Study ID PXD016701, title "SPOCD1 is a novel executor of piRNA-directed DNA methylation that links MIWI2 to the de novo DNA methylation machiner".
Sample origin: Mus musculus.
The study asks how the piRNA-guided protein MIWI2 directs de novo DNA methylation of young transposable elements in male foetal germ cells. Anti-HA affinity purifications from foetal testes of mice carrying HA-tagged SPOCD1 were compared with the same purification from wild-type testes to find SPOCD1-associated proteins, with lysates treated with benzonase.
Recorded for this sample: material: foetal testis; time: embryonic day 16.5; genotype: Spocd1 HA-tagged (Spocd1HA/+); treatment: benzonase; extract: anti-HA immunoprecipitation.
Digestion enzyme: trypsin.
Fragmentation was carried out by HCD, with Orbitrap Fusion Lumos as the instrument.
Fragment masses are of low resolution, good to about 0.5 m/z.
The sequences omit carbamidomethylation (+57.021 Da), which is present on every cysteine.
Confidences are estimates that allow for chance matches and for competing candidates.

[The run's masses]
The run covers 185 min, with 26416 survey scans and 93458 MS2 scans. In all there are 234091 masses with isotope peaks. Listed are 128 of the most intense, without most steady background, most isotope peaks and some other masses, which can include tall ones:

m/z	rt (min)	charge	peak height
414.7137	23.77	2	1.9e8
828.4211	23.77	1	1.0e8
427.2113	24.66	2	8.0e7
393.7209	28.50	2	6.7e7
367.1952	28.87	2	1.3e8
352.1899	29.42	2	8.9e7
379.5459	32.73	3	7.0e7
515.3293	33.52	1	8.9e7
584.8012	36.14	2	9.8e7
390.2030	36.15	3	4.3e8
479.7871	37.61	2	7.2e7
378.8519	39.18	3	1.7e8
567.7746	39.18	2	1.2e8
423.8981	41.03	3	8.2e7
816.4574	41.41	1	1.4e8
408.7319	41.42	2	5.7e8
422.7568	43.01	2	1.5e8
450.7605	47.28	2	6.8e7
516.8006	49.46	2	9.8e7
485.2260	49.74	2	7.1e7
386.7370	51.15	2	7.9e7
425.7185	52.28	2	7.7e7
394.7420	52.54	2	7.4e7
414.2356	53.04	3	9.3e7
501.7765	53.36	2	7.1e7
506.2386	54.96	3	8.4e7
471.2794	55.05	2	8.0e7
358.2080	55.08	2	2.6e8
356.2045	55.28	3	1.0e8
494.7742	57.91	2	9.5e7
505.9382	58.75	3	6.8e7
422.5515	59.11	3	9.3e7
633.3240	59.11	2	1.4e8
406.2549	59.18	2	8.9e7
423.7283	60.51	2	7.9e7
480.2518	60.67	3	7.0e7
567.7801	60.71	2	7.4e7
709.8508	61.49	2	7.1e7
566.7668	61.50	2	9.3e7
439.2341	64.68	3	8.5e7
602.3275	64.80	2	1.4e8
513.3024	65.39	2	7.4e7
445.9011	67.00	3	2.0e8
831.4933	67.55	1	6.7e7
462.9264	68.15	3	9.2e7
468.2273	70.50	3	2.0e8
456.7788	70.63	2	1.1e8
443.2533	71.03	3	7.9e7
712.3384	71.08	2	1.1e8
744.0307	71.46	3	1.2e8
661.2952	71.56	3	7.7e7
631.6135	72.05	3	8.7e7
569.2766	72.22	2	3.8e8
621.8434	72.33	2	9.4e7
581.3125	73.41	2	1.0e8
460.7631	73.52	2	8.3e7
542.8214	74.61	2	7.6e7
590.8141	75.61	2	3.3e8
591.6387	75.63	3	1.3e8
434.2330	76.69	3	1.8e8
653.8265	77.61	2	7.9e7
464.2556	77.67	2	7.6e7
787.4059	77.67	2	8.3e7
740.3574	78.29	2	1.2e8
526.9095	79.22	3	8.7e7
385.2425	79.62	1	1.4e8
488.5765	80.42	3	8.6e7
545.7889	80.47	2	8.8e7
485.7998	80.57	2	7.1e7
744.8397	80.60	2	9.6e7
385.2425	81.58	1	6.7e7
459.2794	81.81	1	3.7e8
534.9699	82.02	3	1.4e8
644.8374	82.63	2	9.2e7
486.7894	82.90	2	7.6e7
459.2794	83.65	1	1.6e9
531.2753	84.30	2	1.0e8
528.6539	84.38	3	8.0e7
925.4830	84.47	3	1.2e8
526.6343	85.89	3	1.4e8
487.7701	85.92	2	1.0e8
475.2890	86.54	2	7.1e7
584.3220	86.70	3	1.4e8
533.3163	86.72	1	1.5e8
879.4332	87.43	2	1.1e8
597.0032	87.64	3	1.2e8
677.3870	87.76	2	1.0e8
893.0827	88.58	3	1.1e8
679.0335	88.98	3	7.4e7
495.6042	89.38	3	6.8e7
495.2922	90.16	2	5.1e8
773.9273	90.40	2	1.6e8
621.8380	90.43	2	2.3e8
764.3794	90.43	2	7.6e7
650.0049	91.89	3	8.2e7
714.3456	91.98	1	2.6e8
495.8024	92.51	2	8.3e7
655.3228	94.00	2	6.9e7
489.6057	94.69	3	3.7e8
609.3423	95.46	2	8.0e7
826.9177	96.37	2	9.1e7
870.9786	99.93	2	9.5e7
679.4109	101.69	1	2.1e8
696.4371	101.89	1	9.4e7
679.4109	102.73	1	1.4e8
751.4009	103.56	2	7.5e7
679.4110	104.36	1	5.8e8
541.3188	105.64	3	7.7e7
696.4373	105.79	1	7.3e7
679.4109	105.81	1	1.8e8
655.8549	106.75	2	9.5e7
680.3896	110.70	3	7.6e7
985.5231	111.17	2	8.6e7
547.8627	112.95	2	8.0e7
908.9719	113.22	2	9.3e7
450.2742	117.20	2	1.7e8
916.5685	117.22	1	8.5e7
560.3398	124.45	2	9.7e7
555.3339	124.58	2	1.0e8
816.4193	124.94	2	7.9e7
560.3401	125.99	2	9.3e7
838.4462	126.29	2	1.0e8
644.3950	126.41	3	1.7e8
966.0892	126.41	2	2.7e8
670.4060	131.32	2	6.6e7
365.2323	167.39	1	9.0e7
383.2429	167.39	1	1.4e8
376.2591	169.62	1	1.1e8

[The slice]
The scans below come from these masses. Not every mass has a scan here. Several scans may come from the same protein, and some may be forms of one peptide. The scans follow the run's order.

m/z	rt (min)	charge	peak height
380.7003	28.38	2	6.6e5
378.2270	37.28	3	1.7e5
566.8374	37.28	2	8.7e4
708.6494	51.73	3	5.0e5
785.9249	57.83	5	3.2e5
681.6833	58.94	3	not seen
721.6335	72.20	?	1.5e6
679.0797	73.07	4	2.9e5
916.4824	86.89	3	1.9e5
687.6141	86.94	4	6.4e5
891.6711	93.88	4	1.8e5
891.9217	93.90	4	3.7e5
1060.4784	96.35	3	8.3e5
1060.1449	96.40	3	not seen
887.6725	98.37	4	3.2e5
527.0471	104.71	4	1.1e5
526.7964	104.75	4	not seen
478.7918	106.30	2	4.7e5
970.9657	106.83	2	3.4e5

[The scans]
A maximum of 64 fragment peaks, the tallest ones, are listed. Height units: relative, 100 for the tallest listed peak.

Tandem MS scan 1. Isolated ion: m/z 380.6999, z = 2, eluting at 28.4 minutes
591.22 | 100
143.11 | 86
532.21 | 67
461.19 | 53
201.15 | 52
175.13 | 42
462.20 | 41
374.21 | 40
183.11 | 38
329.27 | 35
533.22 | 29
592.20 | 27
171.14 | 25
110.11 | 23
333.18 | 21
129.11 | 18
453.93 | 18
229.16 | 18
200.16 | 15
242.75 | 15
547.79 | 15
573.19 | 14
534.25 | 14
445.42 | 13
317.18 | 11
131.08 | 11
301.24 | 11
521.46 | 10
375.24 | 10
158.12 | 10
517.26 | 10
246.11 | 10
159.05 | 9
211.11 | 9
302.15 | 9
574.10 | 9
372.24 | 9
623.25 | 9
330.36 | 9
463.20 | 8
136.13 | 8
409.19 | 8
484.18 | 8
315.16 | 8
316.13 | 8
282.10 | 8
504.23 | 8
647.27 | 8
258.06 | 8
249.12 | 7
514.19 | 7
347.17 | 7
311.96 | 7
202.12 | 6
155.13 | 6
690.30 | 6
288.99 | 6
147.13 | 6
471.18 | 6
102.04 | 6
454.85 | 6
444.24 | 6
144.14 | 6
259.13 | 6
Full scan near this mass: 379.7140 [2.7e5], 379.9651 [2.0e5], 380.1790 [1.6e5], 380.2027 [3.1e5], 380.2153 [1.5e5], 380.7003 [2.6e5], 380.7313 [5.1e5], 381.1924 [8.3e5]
Candidate: EVASGAAR
Probability correct: 0.99
Protein: C-terminal-binding protein 1 (Ctbp1, O88712) (or a close relative)
Fragment ions: a1 (102.04) | y1-NH3 (158.12) | y1 (175.13) | a2 (201.15) | b2-H2O (211.11) | b2 (229.16) | y2 (246.11) | b3-H2O (282.10) | y3 (317.18) | y4 (374.21) | y4 M+1 (375.24) | y5 (461.19) | y6-H2O (514.19) | y6 (532.21) | y6 M+1 (533.22)

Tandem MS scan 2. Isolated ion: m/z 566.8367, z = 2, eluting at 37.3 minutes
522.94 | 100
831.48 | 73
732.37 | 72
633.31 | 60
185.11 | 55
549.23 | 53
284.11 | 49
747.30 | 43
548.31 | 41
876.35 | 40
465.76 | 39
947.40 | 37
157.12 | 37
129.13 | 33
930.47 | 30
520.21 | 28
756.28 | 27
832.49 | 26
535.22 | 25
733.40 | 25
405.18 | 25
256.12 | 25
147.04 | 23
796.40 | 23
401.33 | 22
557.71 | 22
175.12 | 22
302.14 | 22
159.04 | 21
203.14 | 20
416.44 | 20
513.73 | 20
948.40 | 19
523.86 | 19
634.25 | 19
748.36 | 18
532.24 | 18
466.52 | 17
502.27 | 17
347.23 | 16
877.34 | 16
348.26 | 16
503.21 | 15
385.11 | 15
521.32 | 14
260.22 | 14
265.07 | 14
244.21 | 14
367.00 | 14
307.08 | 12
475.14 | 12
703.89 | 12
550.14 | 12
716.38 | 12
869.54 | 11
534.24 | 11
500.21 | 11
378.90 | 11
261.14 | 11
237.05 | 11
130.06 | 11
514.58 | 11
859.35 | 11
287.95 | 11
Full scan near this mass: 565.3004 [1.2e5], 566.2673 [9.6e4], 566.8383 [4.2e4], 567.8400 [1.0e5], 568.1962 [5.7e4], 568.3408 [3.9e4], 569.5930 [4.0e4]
Candidate: TTVVVTTQKR
Probability correct: 0.99
Protein: RNA helicase Mov10l1 (Mov10l1, Q99MV5)
Fragment ions: y1-H2O (157.12) | y1 (175.12) | b2-H2O (185.11) | b2 (203.14) | b3-H2O (284.11) | b3 (302.14) | b4 (401.33) | y7 2+ (416.44) | y8 2+ (465.76) | b5 (500.21) | y4 (532.24) | prec-H2O 2+ (557.71) | y5 (633.31) | y5 M+1 (634.25) | y6 (732.37) | y6 M+1 (733.40) | y7 (831.48) | y7 M+1 (832.49) | y8 (930.47)

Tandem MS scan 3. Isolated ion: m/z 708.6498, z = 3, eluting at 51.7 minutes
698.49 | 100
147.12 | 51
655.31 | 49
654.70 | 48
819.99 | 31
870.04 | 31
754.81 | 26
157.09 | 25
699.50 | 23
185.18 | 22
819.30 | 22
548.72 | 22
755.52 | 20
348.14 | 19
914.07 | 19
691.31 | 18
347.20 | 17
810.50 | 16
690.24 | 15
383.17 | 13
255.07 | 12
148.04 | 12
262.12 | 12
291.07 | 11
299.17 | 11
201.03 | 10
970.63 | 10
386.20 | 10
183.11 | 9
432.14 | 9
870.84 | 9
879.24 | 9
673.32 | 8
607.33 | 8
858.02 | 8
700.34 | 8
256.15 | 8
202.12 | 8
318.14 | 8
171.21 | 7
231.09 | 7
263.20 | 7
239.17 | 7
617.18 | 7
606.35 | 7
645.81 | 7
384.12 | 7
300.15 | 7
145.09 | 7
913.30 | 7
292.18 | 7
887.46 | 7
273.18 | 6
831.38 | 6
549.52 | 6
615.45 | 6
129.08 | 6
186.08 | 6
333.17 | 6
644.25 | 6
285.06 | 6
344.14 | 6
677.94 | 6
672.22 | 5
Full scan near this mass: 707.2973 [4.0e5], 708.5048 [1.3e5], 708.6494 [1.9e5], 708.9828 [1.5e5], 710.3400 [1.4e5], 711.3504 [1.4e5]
Candidate: LANSTEISPDGCACKEESR
Probability correct: 0.99
Protein: RNA helicase Mov10l1 (Mov10l1, Q99MV5)
Fragment ions: a2 or y1-H2O (157.09) | b2 (185.18) | y2 (262.12) | b3 (299.17) | b4 (386.20) | y9 2+ (548.72) | y10 2+ (606.35) | y11 2+ (654.70) | y12 2+ (698.49) | y13 2+ (754.81) | y14-H2O 2+ (810.50) | y14 2+ (819.30) | y15 2+ (870.04) | y7 (879.24) | y17 2+ (970.63)

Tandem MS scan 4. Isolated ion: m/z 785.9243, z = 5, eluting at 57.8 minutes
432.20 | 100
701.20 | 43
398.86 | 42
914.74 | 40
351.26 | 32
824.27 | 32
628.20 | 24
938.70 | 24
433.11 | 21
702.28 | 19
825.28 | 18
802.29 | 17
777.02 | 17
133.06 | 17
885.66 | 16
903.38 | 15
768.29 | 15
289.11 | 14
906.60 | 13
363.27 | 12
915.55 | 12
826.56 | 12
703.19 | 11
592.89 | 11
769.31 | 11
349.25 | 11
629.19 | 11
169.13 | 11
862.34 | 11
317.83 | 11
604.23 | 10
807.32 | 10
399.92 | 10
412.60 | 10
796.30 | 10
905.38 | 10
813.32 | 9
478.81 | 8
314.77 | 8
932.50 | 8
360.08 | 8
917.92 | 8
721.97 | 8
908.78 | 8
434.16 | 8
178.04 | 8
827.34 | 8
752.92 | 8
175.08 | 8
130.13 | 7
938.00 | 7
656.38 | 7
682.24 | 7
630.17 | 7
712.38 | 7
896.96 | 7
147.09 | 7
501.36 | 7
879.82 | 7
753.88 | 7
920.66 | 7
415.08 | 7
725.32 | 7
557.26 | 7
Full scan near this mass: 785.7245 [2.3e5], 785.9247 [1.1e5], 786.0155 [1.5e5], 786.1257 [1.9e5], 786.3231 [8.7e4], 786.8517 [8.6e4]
Candidate: unidentified

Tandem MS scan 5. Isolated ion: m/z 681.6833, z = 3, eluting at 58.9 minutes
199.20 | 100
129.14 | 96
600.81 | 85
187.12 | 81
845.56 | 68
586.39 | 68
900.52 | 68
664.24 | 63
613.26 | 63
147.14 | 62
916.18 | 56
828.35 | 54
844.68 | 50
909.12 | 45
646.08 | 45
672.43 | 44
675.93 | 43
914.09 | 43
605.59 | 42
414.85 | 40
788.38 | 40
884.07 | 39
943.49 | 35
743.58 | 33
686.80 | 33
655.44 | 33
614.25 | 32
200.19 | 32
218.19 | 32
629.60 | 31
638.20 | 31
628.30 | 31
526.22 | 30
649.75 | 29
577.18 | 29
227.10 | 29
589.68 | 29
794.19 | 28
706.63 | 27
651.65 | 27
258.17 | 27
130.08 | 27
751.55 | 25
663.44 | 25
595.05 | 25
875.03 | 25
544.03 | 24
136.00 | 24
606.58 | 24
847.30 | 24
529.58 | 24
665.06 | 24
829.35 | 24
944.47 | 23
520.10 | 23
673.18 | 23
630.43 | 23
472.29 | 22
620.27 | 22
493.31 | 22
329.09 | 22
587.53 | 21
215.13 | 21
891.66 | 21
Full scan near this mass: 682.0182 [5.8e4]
Candidate: LDELRDQDAAKAQELEAK
Probability correct: 0.99
Protein: Surfeit locus protein 6 (Surf6, P70279)
Fragment ions: y1-H2O (129.14) | y1 (147.14) | y2 (218.19) | y3-H2O (329.09) | b8 2+ (493.31) | y10 2+ (529.58) | b11 2+ (628.30) | y12 2+ (651.65) | b12 2+ (664.24) | prec-H2O 3+ (675.93) | y7 (788.38)

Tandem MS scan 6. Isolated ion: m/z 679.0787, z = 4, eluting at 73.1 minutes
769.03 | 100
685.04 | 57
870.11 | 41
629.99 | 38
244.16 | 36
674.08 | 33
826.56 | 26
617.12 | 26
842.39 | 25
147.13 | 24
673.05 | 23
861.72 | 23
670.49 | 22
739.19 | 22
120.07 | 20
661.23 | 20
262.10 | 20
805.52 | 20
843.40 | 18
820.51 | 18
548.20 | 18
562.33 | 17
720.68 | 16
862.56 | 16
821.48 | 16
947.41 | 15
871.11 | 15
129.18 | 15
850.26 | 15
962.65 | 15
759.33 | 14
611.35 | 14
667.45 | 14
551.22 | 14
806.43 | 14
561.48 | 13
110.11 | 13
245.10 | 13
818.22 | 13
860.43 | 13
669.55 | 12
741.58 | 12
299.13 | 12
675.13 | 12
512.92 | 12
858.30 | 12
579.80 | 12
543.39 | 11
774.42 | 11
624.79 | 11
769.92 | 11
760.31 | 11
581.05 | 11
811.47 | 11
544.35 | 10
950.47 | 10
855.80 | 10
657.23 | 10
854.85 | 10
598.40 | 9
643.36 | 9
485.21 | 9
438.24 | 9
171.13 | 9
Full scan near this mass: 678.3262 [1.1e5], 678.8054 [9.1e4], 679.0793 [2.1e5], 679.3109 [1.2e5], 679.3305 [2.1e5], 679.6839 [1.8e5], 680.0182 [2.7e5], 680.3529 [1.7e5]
Candidate: HVGTTDQPEKASSTAETMDEIQIPK
Probability correct: 0.99
Protein: RNA helicase Mov10l1 (Mov10l1, Q99MV5)
Fragment ions: y1 (147.13) | y2 (244.16) | y4 (485.21) | y5 (598.40) | b6 (611.35) | b7 (739.19) | b16 2+ (820.51) | y7 (842.39) | b9-H2O (947.41)

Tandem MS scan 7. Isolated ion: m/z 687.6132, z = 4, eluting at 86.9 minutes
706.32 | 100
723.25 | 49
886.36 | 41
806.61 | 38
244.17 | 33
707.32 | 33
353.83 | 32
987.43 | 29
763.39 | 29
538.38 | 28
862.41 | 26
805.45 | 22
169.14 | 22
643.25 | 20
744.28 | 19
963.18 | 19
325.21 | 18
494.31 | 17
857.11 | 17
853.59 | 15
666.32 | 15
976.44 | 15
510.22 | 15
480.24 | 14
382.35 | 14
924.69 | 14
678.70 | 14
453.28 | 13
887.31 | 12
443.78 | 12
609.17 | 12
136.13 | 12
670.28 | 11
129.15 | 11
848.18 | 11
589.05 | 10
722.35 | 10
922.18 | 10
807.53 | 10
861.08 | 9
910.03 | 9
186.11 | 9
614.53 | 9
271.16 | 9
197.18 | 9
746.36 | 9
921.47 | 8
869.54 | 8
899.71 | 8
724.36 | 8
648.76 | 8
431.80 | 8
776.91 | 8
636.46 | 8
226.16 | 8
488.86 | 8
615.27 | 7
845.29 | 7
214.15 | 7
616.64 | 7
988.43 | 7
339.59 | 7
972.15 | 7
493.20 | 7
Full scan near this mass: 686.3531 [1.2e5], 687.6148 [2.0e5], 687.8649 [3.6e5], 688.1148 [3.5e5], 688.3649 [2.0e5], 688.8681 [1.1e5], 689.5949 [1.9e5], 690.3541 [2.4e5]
Candidate: KVNVTVDYIRPASPATETVPAFSER
Probability correct: 0.90
Protein: Staphylococcal nuclease domain-containing protein 1 (Snd1, Q78PY7)
Fragment ions: Imm-Y (136.13) | b3-NH3 (325.21) | y6 2+ (353.83) | y4 (538.38) | y6 (706.32) | y6 M+1 (707.32) | b13 2+ (722.35) | y7 (805.45) | b15 2+ (806.61) | b16-H2O 2+ (848.18) | b16 2+ (857.11) | b17 2+ (921.47) | b18-H2O 2+ (963.18) | b18 2+ (972.15)

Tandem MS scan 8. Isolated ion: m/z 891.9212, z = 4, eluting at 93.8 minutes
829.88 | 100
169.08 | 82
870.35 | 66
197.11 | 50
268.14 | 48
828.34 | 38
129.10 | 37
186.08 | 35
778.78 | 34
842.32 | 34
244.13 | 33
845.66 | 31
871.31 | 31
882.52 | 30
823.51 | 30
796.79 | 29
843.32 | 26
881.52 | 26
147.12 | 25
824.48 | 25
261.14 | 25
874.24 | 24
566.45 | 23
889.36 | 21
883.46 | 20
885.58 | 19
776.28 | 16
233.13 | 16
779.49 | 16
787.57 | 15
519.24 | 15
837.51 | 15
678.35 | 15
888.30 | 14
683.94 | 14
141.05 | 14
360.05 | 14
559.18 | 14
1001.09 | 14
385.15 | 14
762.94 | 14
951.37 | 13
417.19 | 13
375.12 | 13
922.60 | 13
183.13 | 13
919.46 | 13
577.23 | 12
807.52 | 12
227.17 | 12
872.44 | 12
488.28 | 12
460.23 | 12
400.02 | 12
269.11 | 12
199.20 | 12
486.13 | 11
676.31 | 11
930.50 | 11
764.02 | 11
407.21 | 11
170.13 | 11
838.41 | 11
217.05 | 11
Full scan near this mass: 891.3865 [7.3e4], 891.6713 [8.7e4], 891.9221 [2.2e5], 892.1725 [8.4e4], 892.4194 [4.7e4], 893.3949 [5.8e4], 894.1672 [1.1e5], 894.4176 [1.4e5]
Candidate: GQPVAPYNTTQFLM(+15.99)DDHDQEEPDLKTGLYPK as its M+1 isotope
Probability correct: 0.90
Protein: Protein HEXIM1 (Hexim1, Q8R409)
Fragment ions: y1-H2O (129.10) | y1 (147.12) | b2-NH3 (169.08) | b2 (186.08) | y2-NH3 or b5 2+ (227.17) | y2 (244.13) | y3 (407.21) | y10 2+ (566.45) | y5 (577.23) | y6 (678.35) | y15 2+ (885.58) | y8 (919.46) | y24 3+ (951.37)

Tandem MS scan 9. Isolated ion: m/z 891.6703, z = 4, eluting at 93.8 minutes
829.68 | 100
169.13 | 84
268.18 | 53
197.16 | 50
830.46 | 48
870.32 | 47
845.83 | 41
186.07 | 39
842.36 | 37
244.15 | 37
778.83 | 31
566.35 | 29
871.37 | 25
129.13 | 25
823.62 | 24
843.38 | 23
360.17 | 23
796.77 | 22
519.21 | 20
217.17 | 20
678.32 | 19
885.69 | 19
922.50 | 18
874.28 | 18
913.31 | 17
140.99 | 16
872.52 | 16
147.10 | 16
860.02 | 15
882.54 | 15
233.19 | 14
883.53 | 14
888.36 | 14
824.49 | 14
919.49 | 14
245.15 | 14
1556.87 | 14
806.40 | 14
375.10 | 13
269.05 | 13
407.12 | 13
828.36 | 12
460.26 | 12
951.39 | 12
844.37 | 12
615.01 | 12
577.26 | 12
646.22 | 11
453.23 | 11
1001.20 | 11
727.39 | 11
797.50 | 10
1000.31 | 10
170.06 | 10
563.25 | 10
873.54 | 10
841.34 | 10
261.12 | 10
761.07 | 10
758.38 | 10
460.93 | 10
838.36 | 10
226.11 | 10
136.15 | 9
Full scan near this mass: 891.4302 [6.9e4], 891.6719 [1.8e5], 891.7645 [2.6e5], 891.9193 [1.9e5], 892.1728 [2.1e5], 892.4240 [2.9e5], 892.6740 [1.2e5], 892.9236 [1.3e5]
Candidate: GQPVAPYNTTQFLM(+15.99)DDHDQEEPDLKTGLYPK
Probability correct: 0.99
Protein: Protein HEXIM1 (Hexim1, Q8R409)
Fragment ions: y1-H2O (129.13) | Imm-Y (136.15) | y1 (147.10) | b2-NH3 (169.13) | b2 (186.07) | y2-H2O (226.11) | y2 (244.15) | y3 (407.12) | b5 (453.23) | y8 2+ (460.26) | y10 2+ (566.35) | y5 (577.26) | y6 (678.32) | y7 (806.40) | y21 3+ (845.83) | y15 2+ (885.69) | y23 3+ (913.31) | y8 (919.49) | y24 3+ (951.39) | y17 2+ (1000.31)

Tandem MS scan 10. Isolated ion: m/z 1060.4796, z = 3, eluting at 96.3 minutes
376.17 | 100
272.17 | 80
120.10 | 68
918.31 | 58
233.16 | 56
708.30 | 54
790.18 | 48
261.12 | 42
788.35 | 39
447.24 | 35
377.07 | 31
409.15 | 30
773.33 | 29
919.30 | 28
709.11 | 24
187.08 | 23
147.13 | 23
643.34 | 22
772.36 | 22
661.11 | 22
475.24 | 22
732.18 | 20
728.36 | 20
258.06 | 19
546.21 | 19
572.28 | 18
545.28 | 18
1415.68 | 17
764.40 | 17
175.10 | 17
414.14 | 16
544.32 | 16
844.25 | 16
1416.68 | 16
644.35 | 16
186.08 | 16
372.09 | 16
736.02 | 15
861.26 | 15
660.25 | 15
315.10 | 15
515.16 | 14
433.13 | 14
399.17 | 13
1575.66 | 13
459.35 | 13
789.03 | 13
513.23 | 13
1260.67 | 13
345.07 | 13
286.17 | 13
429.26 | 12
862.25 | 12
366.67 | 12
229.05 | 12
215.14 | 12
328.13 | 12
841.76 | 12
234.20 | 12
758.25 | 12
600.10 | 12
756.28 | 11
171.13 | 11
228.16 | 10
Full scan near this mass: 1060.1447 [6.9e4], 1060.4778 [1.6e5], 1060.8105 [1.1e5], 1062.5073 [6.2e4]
Candidate: FLDVANLSNPCSSTQEPTEGLGECYHPR as its M+1 isotope
Probability correct: 0.98
Protein: Zinc finger protein ZFPM2 (Zfpm2, Q8CCH7)
Fragment ions: Imm-F (120.10) | y1 (175.10) | a2 (233.16) | b2 (261.12) | y2 (272.17) | y5 2+ (366.67) | b3 (376.17) | b3 M+1 (377.07) | y3 (409.15) | a4 (447.24) | b4 (475.24) | b5 (546.21) | y4 (572.28) | b6-NH3 (643.34) | b6 (660.25) | y12 2+ (708.30) | y5 (732.18) | b7-NH3 (756.28) | b7 (773.33) | y6-NH3 (844.25) | y6 (861.26) | y7 (918.31) | y7 M+1 (919.30) | y12 (1415.68) | y12 M+1 (1416.68)

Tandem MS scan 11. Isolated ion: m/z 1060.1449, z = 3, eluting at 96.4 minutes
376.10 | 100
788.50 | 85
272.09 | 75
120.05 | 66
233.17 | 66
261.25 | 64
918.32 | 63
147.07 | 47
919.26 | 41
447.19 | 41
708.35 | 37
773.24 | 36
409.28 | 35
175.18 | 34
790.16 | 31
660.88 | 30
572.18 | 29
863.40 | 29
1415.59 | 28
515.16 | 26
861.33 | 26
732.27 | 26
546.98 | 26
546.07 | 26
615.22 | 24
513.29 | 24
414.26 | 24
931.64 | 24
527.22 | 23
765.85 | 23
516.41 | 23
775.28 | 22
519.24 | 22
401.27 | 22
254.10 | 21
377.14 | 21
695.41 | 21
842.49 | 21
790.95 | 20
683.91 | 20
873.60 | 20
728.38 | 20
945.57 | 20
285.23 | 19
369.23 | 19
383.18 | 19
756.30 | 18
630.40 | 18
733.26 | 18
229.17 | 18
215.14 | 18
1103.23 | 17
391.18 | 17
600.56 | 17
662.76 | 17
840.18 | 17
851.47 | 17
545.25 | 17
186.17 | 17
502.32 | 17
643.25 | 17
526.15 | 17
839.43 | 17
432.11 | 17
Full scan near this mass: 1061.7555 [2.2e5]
Candidate: FLDVANLSNPCSSTQEPTEGLGECYHPR
Probability correct: 0.98
Protein: Zinc finger protein ZFPM2 (Zfpm2, Q8CCH7)
Fragment ions: Imm-F (120.05) | y1 (175.18) | a2 (233.17) | y2-H2O (254.10) | b2 (261.25) | y2 (272.09) | b3 (376.10) | b3 M+1 (377.14) | y3-H2O (391.18) | y3 (409.28) | a4 (447.19) | y4 (572.18) | b6-NH3 (643.25) | y12 2+ (708.35) | y5 (732.27) | b7-NH3 (756.30) | b7 or y13 2+ (773.24) | y6 (861.33) | y7 (918.32) | y7 M+1 (919.26) | y19 2+ (1103.23) | y12 (1415.59)

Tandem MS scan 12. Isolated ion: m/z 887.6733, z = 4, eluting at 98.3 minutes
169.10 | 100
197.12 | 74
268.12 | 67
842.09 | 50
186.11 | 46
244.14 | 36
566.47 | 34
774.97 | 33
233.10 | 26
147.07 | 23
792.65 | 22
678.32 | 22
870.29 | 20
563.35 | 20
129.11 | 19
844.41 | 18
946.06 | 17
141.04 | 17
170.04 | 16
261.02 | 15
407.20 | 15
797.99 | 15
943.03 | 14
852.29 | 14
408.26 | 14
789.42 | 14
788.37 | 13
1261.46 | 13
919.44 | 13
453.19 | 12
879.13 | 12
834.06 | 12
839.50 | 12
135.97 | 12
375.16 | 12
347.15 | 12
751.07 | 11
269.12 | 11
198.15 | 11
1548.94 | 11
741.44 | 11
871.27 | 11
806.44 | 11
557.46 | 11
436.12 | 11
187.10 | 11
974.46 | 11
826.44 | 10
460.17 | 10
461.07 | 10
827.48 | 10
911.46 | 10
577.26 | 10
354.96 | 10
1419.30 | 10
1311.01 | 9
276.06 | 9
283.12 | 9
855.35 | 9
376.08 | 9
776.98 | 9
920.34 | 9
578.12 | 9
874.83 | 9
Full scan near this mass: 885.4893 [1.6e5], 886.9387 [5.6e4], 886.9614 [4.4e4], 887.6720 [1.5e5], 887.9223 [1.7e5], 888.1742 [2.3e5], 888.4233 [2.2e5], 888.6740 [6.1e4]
Compared with scan 9, this peptide measures about 15.99 Da lighter. Shared peaks include scan 9's y1, y2, y3, y5, y6, y7, y8 and y10 2+. Shifted by that mass, divided by the ion's charge: scan 9's y24 3+ to 946.06.
Candidate: GQPVAPYNTTQFLMDDHDQEEPDLKTGLYPK
Probability correct: 0.99
Protein: Protein HEXIM1 (Hexim1, Q8R409)
Fragment ions: y1-H2O (129.11) | Imm-Y (135.97) | y1 (147.07) | b2-NH3 (169.10) | b2 (186.11) | y2 (244.14) | b3 (283.12) | y3 (407.20) | b5-NH3 (436.12) | b5 (453.19) | y10 2+ (566.47) | y5 (577.26) | y6 (678.32) | b14 2+ (774.97) | y7-H2O (788.37) | y7-NH3 (789.42) | y20 3+ (797.99) | y7 (806.44) | b9-NH3 (911.46) | y8 (919.44) | y8 M+1 (920.34) | y16 2+ (943.03) | y24 3+ (946.06) | y22 2+ (1311.01)

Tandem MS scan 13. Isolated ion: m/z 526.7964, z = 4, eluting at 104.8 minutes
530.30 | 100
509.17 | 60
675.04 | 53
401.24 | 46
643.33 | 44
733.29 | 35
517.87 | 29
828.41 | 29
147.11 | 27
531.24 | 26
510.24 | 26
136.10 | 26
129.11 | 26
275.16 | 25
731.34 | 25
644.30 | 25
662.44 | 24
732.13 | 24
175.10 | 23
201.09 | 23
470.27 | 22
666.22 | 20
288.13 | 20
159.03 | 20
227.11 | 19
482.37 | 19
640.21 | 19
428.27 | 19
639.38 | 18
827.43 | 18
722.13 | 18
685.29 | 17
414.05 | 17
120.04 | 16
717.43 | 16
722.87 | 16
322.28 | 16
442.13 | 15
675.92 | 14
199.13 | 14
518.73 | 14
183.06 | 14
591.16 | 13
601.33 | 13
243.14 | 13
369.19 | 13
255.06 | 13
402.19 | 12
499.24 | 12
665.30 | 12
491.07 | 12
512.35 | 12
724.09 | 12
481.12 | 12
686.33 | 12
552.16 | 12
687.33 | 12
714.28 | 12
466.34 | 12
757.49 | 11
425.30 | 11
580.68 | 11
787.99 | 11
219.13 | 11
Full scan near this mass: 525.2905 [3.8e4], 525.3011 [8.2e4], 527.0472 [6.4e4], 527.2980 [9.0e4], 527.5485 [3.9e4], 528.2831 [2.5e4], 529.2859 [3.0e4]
Candidate: YKADLATEQKEALLELLR
Probability correct: 0.99
Protein: Bystin (Bysl, O54825)
Fragment ions: y1 (175.10) | y2 (288.13) | y3 (401.24) | y3 M+1 (402.19) | y4 (530.30) | y4 M+1 (531.24) | b11 2+ (639.38) | y5 (643.33) | b12 2+ (675.04) | y12 2+ (722.13) | b13 2+ (731.34) | y13 2+ (757.49) | b14 2+ (787.99) | y7 (827.43)

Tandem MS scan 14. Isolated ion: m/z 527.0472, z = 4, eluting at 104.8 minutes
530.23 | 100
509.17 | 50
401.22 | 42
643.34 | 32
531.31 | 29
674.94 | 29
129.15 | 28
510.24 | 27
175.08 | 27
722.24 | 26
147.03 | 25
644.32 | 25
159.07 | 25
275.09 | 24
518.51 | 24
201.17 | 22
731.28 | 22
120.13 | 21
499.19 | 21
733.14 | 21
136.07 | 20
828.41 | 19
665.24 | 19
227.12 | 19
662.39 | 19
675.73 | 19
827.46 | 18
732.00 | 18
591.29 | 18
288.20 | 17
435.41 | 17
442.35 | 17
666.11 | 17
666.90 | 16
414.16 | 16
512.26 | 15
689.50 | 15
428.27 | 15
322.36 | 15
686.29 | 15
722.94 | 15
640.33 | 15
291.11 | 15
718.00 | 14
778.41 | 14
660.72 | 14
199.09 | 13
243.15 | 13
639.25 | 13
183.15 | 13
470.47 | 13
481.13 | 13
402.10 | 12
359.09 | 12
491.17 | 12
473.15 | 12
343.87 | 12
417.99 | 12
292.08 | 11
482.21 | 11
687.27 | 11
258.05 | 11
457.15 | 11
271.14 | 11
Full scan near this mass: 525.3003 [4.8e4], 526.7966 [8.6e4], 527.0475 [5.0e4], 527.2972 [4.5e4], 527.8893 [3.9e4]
Candidate: YKADLATEQKEALLELLR as its M+1 isotope
Probability correct: 0.99
Protein: Bystin (Bysl, O54825)
Fragment ions: Imm-Y (136.07) | y1 (175.08) | y2-NH3 (271.14) | b2-NH3 (275.09) | y2 (288.20) | y3 (401.22) | y3 M+1 (402.10) | y4-H2O (512.26) | y4 (530.23) | y4 M+1 (531.31) | b5 (591.29) | b11 2+ (639.25) | y5 (643.34) | b6 or y11-H2O 2+ (662.39) | b12 2+ (674.94) | b13 2+ (731.28) | y7 (827.46)

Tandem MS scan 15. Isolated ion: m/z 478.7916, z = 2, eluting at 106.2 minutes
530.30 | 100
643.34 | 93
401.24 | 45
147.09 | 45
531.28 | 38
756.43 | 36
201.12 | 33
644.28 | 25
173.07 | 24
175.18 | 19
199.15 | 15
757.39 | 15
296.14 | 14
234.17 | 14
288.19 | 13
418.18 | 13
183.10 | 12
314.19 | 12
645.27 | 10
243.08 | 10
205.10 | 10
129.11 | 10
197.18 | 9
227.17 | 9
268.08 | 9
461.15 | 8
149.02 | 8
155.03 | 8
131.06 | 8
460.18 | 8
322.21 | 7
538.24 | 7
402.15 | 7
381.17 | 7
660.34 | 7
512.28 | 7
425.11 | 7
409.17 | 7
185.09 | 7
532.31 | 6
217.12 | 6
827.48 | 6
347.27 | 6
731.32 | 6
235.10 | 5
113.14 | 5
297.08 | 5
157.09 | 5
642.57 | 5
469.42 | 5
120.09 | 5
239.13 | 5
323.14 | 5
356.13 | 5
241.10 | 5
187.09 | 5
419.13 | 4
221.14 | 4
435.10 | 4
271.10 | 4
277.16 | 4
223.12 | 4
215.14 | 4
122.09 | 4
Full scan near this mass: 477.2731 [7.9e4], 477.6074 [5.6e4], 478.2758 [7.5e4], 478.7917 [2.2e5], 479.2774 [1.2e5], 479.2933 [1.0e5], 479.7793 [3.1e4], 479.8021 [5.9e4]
Relative to scan 13, the neutral mass is about 1147.59 Da lighter. Shared peaks include scan 13's y1, y2, y3, y4, y5 and y7.
Candidate: EALLELLR
Probability correct: 0.99
Protein: Bystin (Bysl, O54825)
Fragment ions: y1-H2O (157.09) | a2 (173.07) | y1 (175.18) | b2-H2O (183.10) | b2 (201.12) | y2-NH3 (271.10) | y2 (288.19) | b3-H2O (296.14) | b3 (314.19) | y5 2+ (322.21) | y3 (401.24) | y3 M+1 (402.15) | b4-H2O (409.17) | y4-H2O (512.28) | y4 (530.30) | y4 M+1 (531.28) | b5-H2O (538.24) | y5 (643.34) | y5 M+1 (644.28) | y6 (756.43) | y6 M+1 (757.39) | y7 (827.48)

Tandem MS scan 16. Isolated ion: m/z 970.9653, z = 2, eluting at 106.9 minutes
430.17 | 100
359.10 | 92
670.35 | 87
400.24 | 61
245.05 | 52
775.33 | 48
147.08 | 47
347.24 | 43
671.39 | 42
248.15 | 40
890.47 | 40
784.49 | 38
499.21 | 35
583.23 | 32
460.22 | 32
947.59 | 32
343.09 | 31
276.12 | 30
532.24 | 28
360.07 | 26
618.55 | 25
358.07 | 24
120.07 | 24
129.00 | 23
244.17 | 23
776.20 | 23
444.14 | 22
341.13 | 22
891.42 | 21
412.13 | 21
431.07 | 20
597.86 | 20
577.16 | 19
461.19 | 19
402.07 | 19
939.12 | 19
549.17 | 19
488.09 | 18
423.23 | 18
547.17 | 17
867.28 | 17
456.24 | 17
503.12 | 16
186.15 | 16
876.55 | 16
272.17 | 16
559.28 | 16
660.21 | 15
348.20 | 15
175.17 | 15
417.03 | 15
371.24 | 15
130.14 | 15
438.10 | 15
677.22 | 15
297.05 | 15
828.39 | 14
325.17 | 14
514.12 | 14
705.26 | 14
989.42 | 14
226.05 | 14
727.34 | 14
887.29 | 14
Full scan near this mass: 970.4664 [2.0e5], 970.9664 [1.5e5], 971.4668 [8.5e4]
Candidate: DENAFGACGAYNPLLVTK as its M+1 isotope
Probability correct: 0.99
Protein: RNA helicase Mov10l1 (Mov10l1, Q99MV5)
Fragment ions: Imm-F (120.07) | y1-H2O (129.00) | y1 (147.08) | b2 (245.05) | y2 (248.15) | b3-H2O (341.13) | y3 (347.24) | b3 (359.10) | b3 M+1 (360.07) | a4 (402.07) | b4-H2O (412.13) | b4 (430.17) | b4 M+1 (431.07) | y4 (460.22) | a5 (549.17) | b5-H2O (559.28) | b5 (577.16) | y11 2+ (618.55) | y6 (670.35) | y6 M+1 (671.39) | a7 (677.22) | b7 (705.26) | y7 (784.49) | y8 (947.59)

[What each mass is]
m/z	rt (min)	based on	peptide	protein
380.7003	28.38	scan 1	EVASGAAR	Ctbp1 (or a close relative)
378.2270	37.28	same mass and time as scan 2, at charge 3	TTVVVTTQKR	Mov10l1
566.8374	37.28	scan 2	TTVVVTTQKR	Mov10l1
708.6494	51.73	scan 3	LANSTEISPDGCACKEESR	Mov10l1
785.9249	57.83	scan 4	unlabelled	-
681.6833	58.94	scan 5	LDELRDQDAAKAQELEAK	Surf6
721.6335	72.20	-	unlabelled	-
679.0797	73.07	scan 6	HVGTTDQPEKASSTAETMDEIQIPK	Mov10l1
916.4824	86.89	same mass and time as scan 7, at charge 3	KVNVTVDYIRPASPATETVPAFSER	Snd1
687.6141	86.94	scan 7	KVNVTVDYIRPASPATETVPAFSER	Snd1
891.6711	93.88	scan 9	GQPVAPYNTTQFLM(+15.99)DDHDQEEPDLKTGLYPK	Hexim1
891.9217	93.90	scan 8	GQPVAPYNTTQFLM(+15.99)DDHDQEEPDLKTGLYPK as its M+1 isotope	Hexim1
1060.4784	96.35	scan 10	FLDVANLSNPCSSTQEPTEGLGECYHPR as its M+1 isotope	Zfpm2
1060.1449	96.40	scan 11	FLDVANLSNPCSSTQEPTEGLGECYHPR	Zfpm2
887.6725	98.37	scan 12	GQPVAPYNTTQFLMDDHDQEEPDLKTGLYPK	Hexim1
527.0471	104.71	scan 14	YKADLATEQKEALLELLR as its M+1 isotope	Bysl
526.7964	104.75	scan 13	YKADLATEQKEALLELLR	Bysl
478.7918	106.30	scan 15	EALLELLR	Bysl
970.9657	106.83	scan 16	DENAFGACGAYNPLLVTK as its M+1 isotope	Mov10l1

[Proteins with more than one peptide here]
- Scans 2, 3, 6 and 16: 4 peptides of RNA helicase Mov10l1 (Mov10l1, Q99MV5). These scans cover residues 310-328, 416-425, 712-736 and 952-969 of its 1187 residues.
- Scans 13, 14 and 15: 2 peptides of Bystin (Bysl, O54825). These scans cover residues 388-405 of its 436 residues.